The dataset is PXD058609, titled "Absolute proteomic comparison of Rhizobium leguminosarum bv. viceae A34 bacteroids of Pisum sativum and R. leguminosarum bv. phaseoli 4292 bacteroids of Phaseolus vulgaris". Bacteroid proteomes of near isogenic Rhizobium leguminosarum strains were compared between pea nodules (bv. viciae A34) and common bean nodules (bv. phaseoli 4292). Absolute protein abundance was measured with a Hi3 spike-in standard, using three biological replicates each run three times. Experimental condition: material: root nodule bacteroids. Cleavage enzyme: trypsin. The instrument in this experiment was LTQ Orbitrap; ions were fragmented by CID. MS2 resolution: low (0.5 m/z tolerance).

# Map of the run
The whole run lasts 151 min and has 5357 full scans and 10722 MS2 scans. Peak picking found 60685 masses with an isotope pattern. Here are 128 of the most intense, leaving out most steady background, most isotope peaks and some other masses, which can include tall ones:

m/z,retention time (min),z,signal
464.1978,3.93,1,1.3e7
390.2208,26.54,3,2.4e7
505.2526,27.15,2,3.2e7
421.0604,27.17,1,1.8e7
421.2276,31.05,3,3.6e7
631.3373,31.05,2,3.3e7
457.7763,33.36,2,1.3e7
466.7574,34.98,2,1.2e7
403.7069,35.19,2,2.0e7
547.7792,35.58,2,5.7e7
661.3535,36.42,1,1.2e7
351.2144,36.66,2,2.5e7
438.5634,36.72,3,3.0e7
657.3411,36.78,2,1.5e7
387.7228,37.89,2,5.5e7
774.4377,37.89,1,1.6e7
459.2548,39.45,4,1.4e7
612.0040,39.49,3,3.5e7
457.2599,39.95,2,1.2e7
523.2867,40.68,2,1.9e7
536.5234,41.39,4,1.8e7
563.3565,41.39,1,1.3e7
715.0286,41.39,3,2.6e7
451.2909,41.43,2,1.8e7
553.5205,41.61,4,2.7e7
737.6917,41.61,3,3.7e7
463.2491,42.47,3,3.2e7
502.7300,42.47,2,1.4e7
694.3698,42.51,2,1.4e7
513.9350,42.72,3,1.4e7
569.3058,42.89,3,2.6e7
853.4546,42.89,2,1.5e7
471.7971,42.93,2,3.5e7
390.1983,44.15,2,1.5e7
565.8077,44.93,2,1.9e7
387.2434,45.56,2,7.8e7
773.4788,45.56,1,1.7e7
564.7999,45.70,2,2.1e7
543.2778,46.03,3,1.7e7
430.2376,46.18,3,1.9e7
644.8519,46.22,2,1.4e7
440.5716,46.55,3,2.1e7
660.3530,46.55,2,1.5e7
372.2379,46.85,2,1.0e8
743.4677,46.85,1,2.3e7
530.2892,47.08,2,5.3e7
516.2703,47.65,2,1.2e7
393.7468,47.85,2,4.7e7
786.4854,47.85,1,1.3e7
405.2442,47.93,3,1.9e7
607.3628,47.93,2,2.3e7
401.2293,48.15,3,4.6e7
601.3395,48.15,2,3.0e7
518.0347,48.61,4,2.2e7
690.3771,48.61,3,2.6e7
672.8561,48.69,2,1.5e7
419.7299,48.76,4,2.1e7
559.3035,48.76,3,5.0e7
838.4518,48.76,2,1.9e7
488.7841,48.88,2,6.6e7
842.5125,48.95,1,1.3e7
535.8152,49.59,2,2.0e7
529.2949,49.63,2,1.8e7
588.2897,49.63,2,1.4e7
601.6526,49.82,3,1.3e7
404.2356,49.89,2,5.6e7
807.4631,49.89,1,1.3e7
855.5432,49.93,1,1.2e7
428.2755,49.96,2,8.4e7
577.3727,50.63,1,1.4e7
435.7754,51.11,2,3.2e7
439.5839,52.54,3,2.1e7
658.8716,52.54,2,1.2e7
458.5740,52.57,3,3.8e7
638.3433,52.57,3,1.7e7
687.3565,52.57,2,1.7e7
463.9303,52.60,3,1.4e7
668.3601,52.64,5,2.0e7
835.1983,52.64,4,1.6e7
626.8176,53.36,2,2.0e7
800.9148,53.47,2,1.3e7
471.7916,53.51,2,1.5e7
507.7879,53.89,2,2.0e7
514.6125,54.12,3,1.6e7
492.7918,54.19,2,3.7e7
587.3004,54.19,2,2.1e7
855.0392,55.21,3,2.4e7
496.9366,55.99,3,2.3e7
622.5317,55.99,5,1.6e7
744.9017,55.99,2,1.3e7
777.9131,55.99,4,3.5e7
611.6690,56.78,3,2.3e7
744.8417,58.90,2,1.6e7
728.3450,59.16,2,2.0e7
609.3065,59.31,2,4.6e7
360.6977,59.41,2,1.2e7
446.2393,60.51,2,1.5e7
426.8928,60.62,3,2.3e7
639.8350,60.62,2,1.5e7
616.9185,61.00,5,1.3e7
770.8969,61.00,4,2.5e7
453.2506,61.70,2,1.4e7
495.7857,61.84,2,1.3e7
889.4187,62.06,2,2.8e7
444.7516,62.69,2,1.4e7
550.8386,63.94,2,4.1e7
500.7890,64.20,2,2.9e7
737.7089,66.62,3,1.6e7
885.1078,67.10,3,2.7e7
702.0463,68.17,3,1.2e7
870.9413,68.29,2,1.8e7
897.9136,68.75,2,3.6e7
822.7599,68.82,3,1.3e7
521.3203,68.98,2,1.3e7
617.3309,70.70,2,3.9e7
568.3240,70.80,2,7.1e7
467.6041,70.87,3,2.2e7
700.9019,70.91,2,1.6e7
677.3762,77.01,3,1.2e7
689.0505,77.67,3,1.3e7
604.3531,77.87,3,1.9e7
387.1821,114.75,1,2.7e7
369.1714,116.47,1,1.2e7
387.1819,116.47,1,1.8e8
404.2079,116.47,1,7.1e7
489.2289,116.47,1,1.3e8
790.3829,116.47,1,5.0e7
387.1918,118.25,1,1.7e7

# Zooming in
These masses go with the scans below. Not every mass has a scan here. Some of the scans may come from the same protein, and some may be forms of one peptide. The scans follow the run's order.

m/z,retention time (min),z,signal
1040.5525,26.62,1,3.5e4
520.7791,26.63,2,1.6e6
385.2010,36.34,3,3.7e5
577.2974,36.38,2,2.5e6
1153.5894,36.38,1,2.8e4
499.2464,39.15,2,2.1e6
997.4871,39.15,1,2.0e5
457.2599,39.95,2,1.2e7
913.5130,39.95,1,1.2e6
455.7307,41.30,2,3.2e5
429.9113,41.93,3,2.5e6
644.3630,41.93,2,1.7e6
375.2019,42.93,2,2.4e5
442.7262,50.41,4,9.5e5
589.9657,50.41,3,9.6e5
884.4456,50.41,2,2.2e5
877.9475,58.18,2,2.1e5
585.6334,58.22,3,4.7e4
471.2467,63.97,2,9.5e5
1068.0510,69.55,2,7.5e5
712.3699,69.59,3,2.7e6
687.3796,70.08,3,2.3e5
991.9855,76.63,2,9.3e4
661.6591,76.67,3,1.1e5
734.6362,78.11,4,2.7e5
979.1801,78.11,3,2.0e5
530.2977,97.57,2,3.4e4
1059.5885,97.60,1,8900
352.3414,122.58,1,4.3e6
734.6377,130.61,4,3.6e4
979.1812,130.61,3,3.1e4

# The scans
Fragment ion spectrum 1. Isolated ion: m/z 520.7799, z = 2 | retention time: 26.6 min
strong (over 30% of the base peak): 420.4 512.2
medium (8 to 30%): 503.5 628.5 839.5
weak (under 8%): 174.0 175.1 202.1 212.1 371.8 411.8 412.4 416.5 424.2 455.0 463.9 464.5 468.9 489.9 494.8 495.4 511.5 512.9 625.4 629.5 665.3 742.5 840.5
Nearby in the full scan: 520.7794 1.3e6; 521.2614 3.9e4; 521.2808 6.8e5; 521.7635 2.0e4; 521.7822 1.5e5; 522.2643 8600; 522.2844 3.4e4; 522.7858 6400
Annotation:
202.1	b2
416.5	y3
420.4	y7^2+
455.0	y8-H2O^2+
463.9	y8^2+
512.2	precursor-H2O^2+
625.4	b6
628.5	y5
629.5	y5 13C
742.5	y6
839.5	y7
840.5	y7 13C
Possible sequences: {"NSPNPDIKR": "99%"}

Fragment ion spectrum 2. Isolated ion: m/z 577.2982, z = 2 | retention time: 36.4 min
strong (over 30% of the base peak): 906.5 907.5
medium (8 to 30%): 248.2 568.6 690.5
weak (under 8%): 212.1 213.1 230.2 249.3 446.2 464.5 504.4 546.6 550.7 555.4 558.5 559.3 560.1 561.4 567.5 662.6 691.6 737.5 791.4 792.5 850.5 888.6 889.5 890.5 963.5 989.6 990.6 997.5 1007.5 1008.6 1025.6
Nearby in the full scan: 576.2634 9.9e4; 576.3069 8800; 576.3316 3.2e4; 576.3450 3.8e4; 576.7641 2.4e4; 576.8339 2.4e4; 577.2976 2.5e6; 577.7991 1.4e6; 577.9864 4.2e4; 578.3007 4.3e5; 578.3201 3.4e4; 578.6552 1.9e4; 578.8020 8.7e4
Annotation:
230.2	y2-H2O
248.2	y2
464.5	y4
568.6	precursor-H2O^2+
690.5	b6
691.6	b6 13C
791.4	b7
792.5	b7 13C
888.6	b8-H2O
889.5	b8-NH3
890.5	b8-NH3 13C
906.5	b8
907.5	b8 13C
989.6	b9-H2O
990.6	b9-H2O 13C
997.5	y9
1007.5	b9
1008.6	b9 13C
Possible sequences: {"RFLGSETDTK": "99%"}

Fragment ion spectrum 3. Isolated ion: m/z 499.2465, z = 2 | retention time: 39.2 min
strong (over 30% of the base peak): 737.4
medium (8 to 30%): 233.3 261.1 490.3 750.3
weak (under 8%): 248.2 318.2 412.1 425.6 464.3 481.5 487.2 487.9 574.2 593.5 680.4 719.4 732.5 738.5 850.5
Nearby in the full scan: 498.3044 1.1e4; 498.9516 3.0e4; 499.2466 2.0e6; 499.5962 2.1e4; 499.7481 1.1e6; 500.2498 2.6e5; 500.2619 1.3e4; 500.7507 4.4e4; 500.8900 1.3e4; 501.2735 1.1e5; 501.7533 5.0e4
Compared with scan 2, this peptide measures about 156.10 Da lighter. The peaks in common include scan 2's y2 and y4. Moved by the same mass: that scan's b8 to 750.3 (b7 here).
Annotation:
233.3	a2
248.2	y2
261.1	b2
318.2	b3
464.3	y4
490.3	precursor-H2O^2+
593.5	y5
680.4	y6
719.4	y7-H2O
732.5	b7-H2O
737.4	y7
738.5	y7 13C
750.3	b7
850.5	y8
Possible sequences: {"FLGSETDTK": "99%"}

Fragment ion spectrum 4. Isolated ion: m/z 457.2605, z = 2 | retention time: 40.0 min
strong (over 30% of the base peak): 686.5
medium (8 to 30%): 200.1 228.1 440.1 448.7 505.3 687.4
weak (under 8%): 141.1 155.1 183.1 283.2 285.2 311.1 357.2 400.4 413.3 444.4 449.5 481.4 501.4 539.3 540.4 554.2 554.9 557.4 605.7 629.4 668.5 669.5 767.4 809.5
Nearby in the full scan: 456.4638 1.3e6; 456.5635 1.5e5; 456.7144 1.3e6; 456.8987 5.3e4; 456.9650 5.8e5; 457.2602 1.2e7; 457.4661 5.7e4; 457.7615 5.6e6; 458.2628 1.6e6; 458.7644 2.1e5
Annotation:
200.1	a2
228.1	b2
285.2	b3
357.2	y3
400.4	y8^2+
413.3	b4
448.7	precursor-H2O^2+
501.4	y5
539.3	b6-H2O
557.4	b6
629.4	y6
668.5	y7-H2O
686.5	y7
687.4	y7 13C
Possible sequences: {"NIGQGSPLK": "99%"}

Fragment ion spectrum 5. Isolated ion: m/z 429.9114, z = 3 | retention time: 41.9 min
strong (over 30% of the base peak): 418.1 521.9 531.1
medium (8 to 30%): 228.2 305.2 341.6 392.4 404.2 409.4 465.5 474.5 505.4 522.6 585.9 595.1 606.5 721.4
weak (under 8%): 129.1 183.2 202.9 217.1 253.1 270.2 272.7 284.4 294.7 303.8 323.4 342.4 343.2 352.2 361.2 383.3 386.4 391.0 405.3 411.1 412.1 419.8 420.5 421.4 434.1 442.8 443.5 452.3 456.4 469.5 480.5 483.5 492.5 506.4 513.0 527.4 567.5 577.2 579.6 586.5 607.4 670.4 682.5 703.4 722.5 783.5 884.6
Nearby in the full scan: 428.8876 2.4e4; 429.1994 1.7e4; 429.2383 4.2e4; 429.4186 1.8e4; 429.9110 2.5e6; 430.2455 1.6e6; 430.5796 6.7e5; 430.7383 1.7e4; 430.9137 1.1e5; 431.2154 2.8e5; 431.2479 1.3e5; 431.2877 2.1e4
Annotation:
228.2	b2
303.8	y6^2+
305.2	y3
323.4	b3-H2O
341.6	b6^2+ or b3
361.2	y7^2+
392.4	b7^2+
404.2	y4
405.3	y4 13C
442.8	b8^2+
465.5	y9-H2O^2+
474.5	y9^2+
492.5	b9^2+
505.4	y5
506.4	y5 13C
521.9	y10-H2O^2+
531.1	y10^2+
567.5	b5
585.9	y11-H2O^2+
595.1	y11^2+
606.5	y6
607.4	y6 13C
682.5	b6
721.4	y7
722.5	y7 13C
783.5	b7
884.6	b8
Possible sequences: {"VKIPEDTTVSAK": "99%"}

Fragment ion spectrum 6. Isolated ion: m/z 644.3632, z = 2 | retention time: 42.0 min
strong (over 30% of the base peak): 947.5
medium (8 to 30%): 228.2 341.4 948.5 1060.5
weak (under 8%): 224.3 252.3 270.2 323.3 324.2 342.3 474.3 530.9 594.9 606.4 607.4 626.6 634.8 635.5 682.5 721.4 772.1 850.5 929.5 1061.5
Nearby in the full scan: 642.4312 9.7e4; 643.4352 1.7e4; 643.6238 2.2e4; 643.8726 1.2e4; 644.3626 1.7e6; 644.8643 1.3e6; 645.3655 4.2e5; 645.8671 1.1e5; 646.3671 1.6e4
Same neutral mass as scan 5, at another charge and at about the same time. Recurring here: that scan's b2, b6, y6, y9^2+ and y10^2+.
Annotation:
228.2	b2
323.3	b3-H2O
341.4	b3
474.3	y9^2+
530.9	y10^2+
606.4	y6
607.4	y6 13C
682.5	b6
929.5	y9-H2O
947.5	y9
948.5	y9 13C
1060.5	y10
1061.5	y10 13C
Possible sequences: {"VKIPEDTTVSAK": "99%"}

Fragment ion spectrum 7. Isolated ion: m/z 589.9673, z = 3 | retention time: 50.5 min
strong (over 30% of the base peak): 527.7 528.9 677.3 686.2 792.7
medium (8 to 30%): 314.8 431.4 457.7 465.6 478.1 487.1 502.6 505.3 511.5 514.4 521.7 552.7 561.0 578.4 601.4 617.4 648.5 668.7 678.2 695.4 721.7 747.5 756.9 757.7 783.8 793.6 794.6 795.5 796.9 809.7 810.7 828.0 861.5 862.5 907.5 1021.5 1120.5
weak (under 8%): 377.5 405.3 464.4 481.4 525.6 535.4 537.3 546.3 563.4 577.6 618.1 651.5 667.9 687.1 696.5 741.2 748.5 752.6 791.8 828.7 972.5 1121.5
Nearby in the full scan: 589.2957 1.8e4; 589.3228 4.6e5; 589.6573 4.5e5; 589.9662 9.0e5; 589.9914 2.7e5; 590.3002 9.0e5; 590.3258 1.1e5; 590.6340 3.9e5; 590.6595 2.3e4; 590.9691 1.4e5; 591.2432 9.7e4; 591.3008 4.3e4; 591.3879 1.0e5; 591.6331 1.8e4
Annotation:
431.4	y7^2+
457.7	y11^3+
481.4	y12^3+
505.3	y13^3+
511.5	y8^2+
514.4	y4
528.9	y14^3+
535.4	b6
561.0	y9^2+
601.4	y5
617.4	y10^2+
648.5	b7
686.2	y11^2+
721.7	y12^2+
747.5	b8
748.5	b8 13C
756.9	y13^2+
792.7	y14^2+
828.0	y15^2+
861.5	y7
862.5	y7 13C
907.5	b9
1021.5	y8
1120.5	y9
1121.5	y9 13C
Possible sequences: {"LAAAAHIVC(+57.02)PYSHAMR": "99%"}

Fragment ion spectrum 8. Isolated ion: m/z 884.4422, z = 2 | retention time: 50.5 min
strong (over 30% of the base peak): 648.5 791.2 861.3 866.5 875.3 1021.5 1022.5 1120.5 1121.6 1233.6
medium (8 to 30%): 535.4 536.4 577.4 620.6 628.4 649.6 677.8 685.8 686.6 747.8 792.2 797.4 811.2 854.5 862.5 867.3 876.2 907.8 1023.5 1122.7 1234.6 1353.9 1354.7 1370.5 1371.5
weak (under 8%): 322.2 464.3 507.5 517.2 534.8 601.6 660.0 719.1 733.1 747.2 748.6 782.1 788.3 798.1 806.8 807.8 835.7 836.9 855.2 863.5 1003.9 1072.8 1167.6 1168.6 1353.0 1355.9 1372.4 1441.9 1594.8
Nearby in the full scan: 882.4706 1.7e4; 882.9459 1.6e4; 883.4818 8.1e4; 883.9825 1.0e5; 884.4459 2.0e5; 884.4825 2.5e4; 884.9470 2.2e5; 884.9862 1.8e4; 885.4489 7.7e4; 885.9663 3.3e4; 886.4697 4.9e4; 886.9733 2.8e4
The same neutral mass as scan 7, in a different charge state and at about the same time. The peaks in common include scan 7's b6, b7, b9, y7, y8, y9 and y11^2+.
Annotation:
507.5	a6
517.2	b6-H2O
535.4	b6
620.6	a7
648.5	b7
649.6	b7 13C
685.8	y11^2+
797.4	b15^2+
861.3	y7
862.5	y7 13C
875.3	precursor-H2O^2+
907.8	b9
1021.5	y8
1022.5	y8 13C
1120.5	y9
1121.6	y9 13C
1167.6	b11
1233.6	y10
1234.6	y10 13C
1370.5	y11
1371.5	y11 13C
1441.9	y12
Possible sequences: {"LAAAAHIVC(+57.02)PYSHAMR": "99%"}

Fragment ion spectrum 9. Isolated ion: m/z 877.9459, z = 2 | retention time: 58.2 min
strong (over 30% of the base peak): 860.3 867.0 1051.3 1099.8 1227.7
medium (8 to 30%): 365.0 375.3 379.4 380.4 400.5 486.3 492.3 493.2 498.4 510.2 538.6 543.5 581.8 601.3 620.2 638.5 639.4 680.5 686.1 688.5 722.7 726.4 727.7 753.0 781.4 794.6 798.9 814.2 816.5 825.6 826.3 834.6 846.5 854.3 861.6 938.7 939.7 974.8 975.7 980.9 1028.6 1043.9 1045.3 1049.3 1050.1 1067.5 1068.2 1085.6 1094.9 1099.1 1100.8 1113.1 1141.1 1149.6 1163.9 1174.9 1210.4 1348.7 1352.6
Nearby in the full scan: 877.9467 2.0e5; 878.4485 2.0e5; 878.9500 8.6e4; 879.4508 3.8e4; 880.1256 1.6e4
Annotation:
375.3	y3
486.3	y4-H2O
510.2	b7-H2O
601.3	y5
688.5	y6
798.9	y15^2+
816.5	y7
834.6	y16^2+
939.7	b10
1067.5	b11
1099.8	y9
1100.8	y9 13C
1227.7	y10
Possible sequences: {"SAGAGAIQPWQSPETVR": "99%"}

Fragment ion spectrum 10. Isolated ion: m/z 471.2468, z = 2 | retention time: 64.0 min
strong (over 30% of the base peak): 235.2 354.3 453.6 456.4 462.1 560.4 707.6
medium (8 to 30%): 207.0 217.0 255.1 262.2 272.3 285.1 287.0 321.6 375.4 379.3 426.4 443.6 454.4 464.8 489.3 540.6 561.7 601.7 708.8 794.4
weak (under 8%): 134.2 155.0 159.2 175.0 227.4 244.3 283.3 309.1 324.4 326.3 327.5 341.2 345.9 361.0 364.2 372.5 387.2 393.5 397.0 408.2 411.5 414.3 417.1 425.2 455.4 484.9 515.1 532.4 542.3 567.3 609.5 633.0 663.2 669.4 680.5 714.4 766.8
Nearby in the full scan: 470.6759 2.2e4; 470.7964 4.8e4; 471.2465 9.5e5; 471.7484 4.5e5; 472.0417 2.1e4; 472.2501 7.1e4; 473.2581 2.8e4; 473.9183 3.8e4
Annotation:
217.0	b2-H2O
235.2	b2
244.3	y2-H2O
262.2	y2
354.3	a3
364.2	b3-H2O
375.4	y3
462.1	precursor-H2O^2+
489.3	y4
560.4	y5
567.3	b5
680.5	b6
707.6	y6
708.8	y6 13C
794.4	y7
Possible sequences: {"FSFANLSR": "99%"}

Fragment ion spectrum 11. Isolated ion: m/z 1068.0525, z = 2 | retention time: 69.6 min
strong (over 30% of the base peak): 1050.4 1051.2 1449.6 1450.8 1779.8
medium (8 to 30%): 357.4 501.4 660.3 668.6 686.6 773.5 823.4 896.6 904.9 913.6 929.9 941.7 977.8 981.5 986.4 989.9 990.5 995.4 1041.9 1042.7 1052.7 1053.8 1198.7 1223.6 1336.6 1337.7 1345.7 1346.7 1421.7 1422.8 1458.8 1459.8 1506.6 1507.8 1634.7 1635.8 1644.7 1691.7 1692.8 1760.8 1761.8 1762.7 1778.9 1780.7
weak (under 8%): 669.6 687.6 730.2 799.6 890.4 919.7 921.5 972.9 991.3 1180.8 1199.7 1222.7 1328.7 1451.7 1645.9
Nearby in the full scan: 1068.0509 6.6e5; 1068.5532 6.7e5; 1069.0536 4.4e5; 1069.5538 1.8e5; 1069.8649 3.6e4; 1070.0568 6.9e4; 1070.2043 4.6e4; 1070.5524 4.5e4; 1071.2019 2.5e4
Compared with scan 4, this peptide measures about 1221.58 Da heavier. Recurring here: that scan's y3, y5 and y7. Moved by the same mass: scan 4's b2 to 1449.6 (b13 here), b3 to 1506.6 (b14 here), b4 to 1634.7 (b15 here), b6 to 1778.9 (b17 here).
Annotation:
357.4	y3
501.4	y5
660.3	b7-NH3
686.6	y7
687.6	y7 13C
730.2	y13^2+
773.5	b8-NH3
799.6	y8
904.9	y16^2+
913.6	y9
919.7	b9-H2O
1180.8	y11-H2O
1198.7	y11
1199.7	y11 13C
1222.7	b11
1328.7	y12-NH3
1336.6	b12
1337.7	b12 13C
1345.7	y12
1346.7	y12 13C
1421.7	a13
1449.6	b13
1450.8	b13 13C
1458.8	y13
1459.8	y13 13C
1506.6	b14
1507.8	b14 13C
1634.7	b15
1635.8	b15 13C
1644.7	y15
1691.7	b16
1692.8	b16 13C
1760.8	b17-H2O
1761.8	b17-NH3
1762.7	b17-NH3 13C
1778.9	b17
Possible sequences: {"GVGNYGEIFERNIGQGSPLK": "99%"}

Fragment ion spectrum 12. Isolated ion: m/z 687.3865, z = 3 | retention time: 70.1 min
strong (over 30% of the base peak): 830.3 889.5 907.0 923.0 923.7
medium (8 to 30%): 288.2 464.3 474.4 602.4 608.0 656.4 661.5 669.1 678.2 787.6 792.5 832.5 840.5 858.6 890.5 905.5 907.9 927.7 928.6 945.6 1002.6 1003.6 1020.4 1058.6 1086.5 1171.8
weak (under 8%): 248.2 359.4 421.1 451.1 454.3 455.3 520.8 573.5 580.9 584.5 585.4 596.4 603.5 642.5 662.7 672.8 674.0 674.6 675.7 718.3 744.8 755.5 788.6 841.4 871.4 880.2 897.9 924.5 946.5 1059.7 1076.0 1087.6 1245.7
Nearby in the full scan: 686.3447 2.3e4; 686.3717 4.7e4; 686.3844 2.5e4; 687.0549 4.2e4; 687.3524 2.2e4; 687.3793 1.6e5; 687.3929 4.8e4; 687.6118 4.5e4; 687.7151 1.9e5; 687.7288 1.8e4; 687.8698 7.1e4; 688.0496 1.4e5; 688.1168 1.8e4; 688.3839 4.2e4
Annotation:
248.2	y2
464.3	b9-H2O^2+
474.4	y4
573.5	b5
585.4	y5-NH3
656.4	b6-H2O
787.6	b7
788.6	b7 13C
832.5	y7
840.5	b8-H2O
841.4	b8-H2O 13C
858.6	b8
889.5	y8
890.5	y8 13C
907.0	b17^2+
927.7	b9-H2O
928.6	b9-H2O 13C
945.6	b9
946.5	b9 13C
1002.6	y9
1003.6	y9 13C
1058.6	b10
1059.7	b10 13C
1171.8	b11
Possible sequences: {"RTTTITIASLLGDDKPETK": "99%"}

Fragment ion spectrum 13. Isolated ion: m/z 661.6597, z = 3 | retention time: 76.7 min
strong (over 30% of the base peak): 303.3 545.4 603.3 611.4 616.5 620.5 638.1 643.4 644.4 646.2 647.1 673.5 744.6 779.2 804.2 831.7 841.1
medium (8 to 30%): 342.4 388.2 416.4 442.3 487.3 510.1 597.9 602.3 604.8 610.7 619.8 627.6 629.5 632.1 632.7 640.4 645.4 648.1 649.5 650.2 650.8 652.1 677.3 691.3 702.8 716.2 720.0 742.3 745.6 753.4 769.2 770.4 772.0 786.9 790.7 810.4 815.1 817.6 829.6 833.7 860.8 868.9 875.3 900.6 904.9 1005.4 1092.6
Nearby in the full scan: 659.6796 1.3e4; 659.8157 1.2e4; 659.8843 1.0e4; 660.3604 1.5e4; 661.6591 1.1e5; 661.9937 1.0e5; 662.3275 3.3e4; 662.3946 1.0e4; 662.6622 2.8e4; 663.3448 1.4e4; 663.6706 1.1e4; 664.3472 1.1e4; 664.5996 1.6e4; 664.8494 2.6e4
Annotation:
303.3	y2
416.4	y3
545.4	y4
611.4	y12^2+
616.5	y5
620.5	b6 or b13^2+
647.1	y13^2+
673.5	y6
720.0	b16^2+
744.6	y7
745.6	y7 13C
831.7	y17^2+
841.1	b18^2+
1092.6	b12
Possible sequences: {"SSFANIAADGASFAGAELQR": "99%"}

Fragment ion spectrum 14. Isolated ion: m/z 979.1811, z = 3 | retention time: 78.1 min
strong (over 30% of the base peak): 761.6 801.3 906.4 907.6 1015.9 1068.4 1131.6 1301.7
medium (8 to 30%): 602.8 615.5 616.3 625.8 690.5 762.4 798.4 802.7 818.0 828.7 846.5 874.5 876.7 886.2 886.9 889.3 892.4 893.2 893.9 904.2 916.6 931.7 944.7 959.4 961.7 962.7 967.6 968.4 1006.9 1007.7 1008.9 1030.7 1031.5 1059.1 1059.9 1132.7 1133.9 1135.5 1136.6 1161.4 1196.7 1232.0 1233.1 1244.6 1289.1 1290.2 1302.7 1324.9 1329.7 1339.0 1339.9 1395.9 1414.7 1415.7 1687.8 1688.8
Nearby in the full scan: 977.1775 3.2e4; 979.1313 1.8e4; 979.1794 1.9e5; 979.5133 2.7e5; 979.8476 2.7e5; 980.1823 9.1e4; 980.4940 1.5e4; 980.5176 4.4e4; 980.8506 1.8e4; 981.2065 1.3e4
Annotation:
615.5	y6
690.5	b6
761.6	b14^2+
801.3	y7
818.0	b15^2+
846.5	b16^2+
906.4	b8
907.6	b8 13C
916.6	y8
944.7	b18-H2O^2+
1015.9	y19^2+
1030.7	y9
1031.5	y9 13C
1059.1	b20-H2O^2+
1068.4	b20^2+
1131.6	y10
1132.7	y10 13C
1135.5	b10
1136.6	b10 13C
1161.4	b21^2+
1196.7	b22^2+
1232.0	y23^2+ or b23^2+
1244.6	y11
1289.1	b24^2+
1301.7	y12
1302.7	y12 13C
1329.7	b25-H2O^2+
1339.0	b25^2+
1414.7	y13
1415.7	y13 13C
1687.8	y16
1688.8	y16 13C
Possible sequences: {"RFLGSETDTKIGTDLGLTNDWAANVIK": "99%"}

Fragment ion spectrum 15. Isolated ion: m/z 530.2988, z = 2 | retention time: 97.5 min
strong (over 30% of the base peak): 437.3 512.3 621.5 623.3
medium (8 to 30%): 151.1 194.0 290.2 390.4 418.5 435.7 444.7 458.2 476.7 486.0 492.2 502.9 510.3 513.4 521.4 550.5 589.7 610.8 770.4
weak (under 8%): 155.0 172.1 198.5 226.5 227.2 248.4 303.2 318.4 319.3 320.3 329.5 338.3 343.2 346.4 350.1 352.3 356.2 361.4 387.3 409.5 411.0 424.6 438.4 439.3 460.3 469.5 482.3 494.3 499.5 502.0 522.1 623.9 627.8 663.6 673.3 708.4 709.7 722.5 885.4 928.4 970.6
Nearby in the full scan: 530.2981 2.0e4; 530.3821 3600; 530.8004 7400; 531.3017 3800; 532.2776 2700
Annotation:
290.2	y2
338.3	b3
418.5	y7^2+
437.3	y3
438.4	y3 13C
439.3	b4
482.3	a5
492.2	b5-H2O
510.3	b5
521.4	precursor-H2O^2+
550.5	y4
621.5	y5
623.3	b6
722.5	y6
770.4	b7
885.4	b8
Possible sequences: {"(-17.03)-QLLTALFDR": "99%"}

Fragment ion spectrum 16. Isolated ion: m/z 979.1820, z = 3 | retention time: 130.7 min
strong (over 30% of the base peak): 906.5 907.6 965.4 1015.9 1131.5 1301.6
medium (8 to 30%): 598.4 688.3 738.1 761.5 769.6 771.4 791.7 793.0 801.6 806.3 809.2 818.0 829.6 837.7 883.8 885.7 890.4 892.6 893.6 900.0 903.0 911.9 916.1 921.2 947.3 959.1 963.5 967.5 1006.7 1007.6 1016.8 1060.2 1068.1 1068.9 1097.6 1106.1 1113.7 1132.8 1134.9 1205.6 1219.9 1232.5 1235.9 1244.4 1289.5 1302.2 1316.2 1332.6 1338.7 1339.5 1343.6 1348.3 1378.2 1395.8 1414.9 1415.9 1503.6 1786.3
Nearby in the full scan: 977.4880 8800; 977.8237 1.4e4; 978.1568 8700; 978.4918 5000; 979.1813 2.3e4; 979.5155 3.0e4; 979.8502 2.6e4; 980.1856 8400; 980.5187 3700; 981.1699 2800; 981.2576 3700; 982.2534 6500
The same precursor as scan 14, but 53 min later. Recurring here: that scan's b20^2+, b24^2+, b25^2+, y7, y10, y12, y13 and y19^2+.
Annotation:
598.4	y6-NH3
761.5	b14^2+
801.6	y7
809.2	b15-H2O^2+
818.0	b15^2+
837.7	b16-H2O^2+
903.0	b17^2+
906.5	b8
907.6	b8 13C
965.4	y18^2+
1007.6	b9
1015.9	y19^2+
1068.1	b20^2+
1113.7	y10-H2O
1131.5	y10
1232.5	b23^2+
1289.5	b24^2+
1301.6	y12
1338.7	b25^2+
1414.9	y13
1415.9	y13 13C
Possible sequences: {"RFLGSETDTKIGTDLGLTNDWAANVIK": "99%"}

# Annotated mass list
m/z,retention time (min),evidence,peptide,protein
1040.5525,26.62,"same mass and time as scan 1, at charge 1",NSPNPDIKR,Amino acid ABC transporter substrate-bindnig protein (A0A1B1C6D6)
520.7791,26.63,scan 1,NSPNPDIKR,Amino acid ABC transporter substrate-bindnig protein (A0A1B1C6D6)
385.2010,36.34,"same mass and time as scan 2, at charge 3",RFLGSETDTK,Amino acid ABC transporter substrate-bindnig protein (A0A1B1C6D6)
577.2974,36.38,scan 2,RFLGSETDTK,Amino acid ABC transporter substrate-bindnig protein (A0A1B1C6D6)
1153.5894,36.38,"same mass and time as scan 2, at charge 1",RFLGSETDTK,Amino acid ABC transporter substrate-bindnig protein (A0A1B1C6D6)
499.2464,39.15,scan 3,FLGSETDTK,Amino acid ABC transporter substrate-bindnig protein (A0A1B1C6D6)
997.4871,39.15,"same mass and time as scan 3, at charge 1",FLGSETDTK,Amino acid ABC transporter substrate-bindnig protein (A0A1B1C6D6)
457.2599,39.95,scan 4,NIGQGSPLK,Amino acid ABC transporter substrate-bindnig protein (A0A1B1C6D6)
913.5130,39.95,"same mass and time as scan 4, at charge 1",NIGQGSPLK,Amino acid ABC transporter substrate-bindnig protein (A0A1B1C6D6)
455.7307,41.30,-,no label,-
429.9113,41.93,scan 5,VKIPEDTTVSAK,Organic hydroperoxide resistance protein (A0A179BCA4)
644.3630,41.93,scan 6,VKIPEDTTVSAK,Organic hydroperoxide resistance protein (A0A179BCA4)
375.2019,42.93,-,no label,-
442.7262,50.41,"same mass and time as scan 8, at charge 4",LAAAAHIVC(+57.02)PYSHAMR,Organic hydroperoxide resistance protein (A0A179BCA4)
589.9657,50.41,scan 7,LAAAAHIVC(+57.02)PYSHAMR,Organic hydroperoxide resistance protein (A0A179BCA4)
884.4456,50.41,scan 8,LAAAAHIVC(+57.02)PYSHAMR,Organic hydroperoxide resistance protein (A0A179BCA4)
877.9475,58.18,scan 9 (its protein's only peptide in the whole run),SAGAGAIQPWQSPETVR,Aminoglycoside resistance protein (A0A154IBS5) (rests on one peptide)
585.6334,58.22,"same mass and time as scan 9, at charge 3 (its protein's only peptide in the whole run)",SAGAGAIQPWQSPETVR,Aminoglycoside resistance protein (A0A154IBS5) (rests on one peptide)
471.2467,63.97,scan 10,FSFANLSR,Pentapeptide repeat-containing protein (A0A7M3DRF0)
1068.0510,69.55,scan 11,GVGNYGEIFERNIGQGSPLK,Amino acid ABC transporter substrate-bindnig protein (A0A1B1C6D6)
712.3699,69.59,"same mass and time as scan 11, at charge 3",GVGNYGEIFERNIGQGSPLK,Amino acid ABC transporter substrate-bindnig protein (A0A1B1C6D6)
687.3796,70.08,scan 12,RTTTITIASLLGDDKPETK,ABC transporter substrate-binding protein (A0A179B987)
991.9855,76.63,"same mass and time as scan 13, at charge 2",SSFANIAADGASFAGAELQR,Pentapeptide repeat-containing protein (A0A7M3DRF0)
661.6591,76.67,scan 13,SSFANIAADGASFAGAELQR,Pentapeptide repeat-containing protein (A0A7M3DRF0)
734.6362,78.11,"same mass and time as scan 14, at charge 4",RFLGSETDTKIGTDLGLTNDWAANVIK,Amino acid ABC transporter substrate-bindnig protein (A0A1B1C6D6)
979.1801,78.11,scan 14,RFLGSETDTKIGTDLGLTNDWAANVIK,Amino acid ABC transporter substrate-bindnig protein (A0A1B1C6D6)
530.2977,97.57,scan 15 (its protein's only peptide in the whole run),(-17.03)-QLLTALFDR,ABC transporter substrate-binding protein (A0A154IB05) (rests on one peptide)
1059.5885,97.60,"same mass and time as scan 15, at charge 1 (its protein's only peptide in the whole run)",(-17.03)-QLLTALFDR,ABC transporter substrate-binding protein (A0A154IB05) (rests on one peptide)
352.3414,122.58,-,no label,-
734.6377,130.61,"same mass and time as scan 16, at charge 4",RFLGSETDTKIGTDLGLTNDWAANVIK,Amino acid ABC transporter substrate-bindnig protein (A0A1B1C6D6)
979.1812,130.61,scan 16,RFLGSETDTKIGTDLGLTNDWAANVIK,Amino acid ABC transporter substrate-bindnig protein (A0A1B1C6D6)

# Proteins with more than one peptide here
- Scans 1, 2, 3, 4, 11, 14 and 16: 6 peptides of Amino acid ABC transporter substrate-bindnig protein (BA011_06185, A0A1B1C6D6). These scans cover residues 266-320 of its 341 residues.
- Scans 5, 6, 7 and 8: 2 peptides of Organic hydroperoxide resistance protein (A4U53_33150, A0A179BCA4). These scans cover residues 71-82 and 115-130 of its 140 residues.
- Scans 10 and 13: 2 peptides of Pentapeptide repeat-containing protein (ELH90_05890, A0A7M3DRF0). These scans cover residues 106-125 and 158-165 of its 233 residues.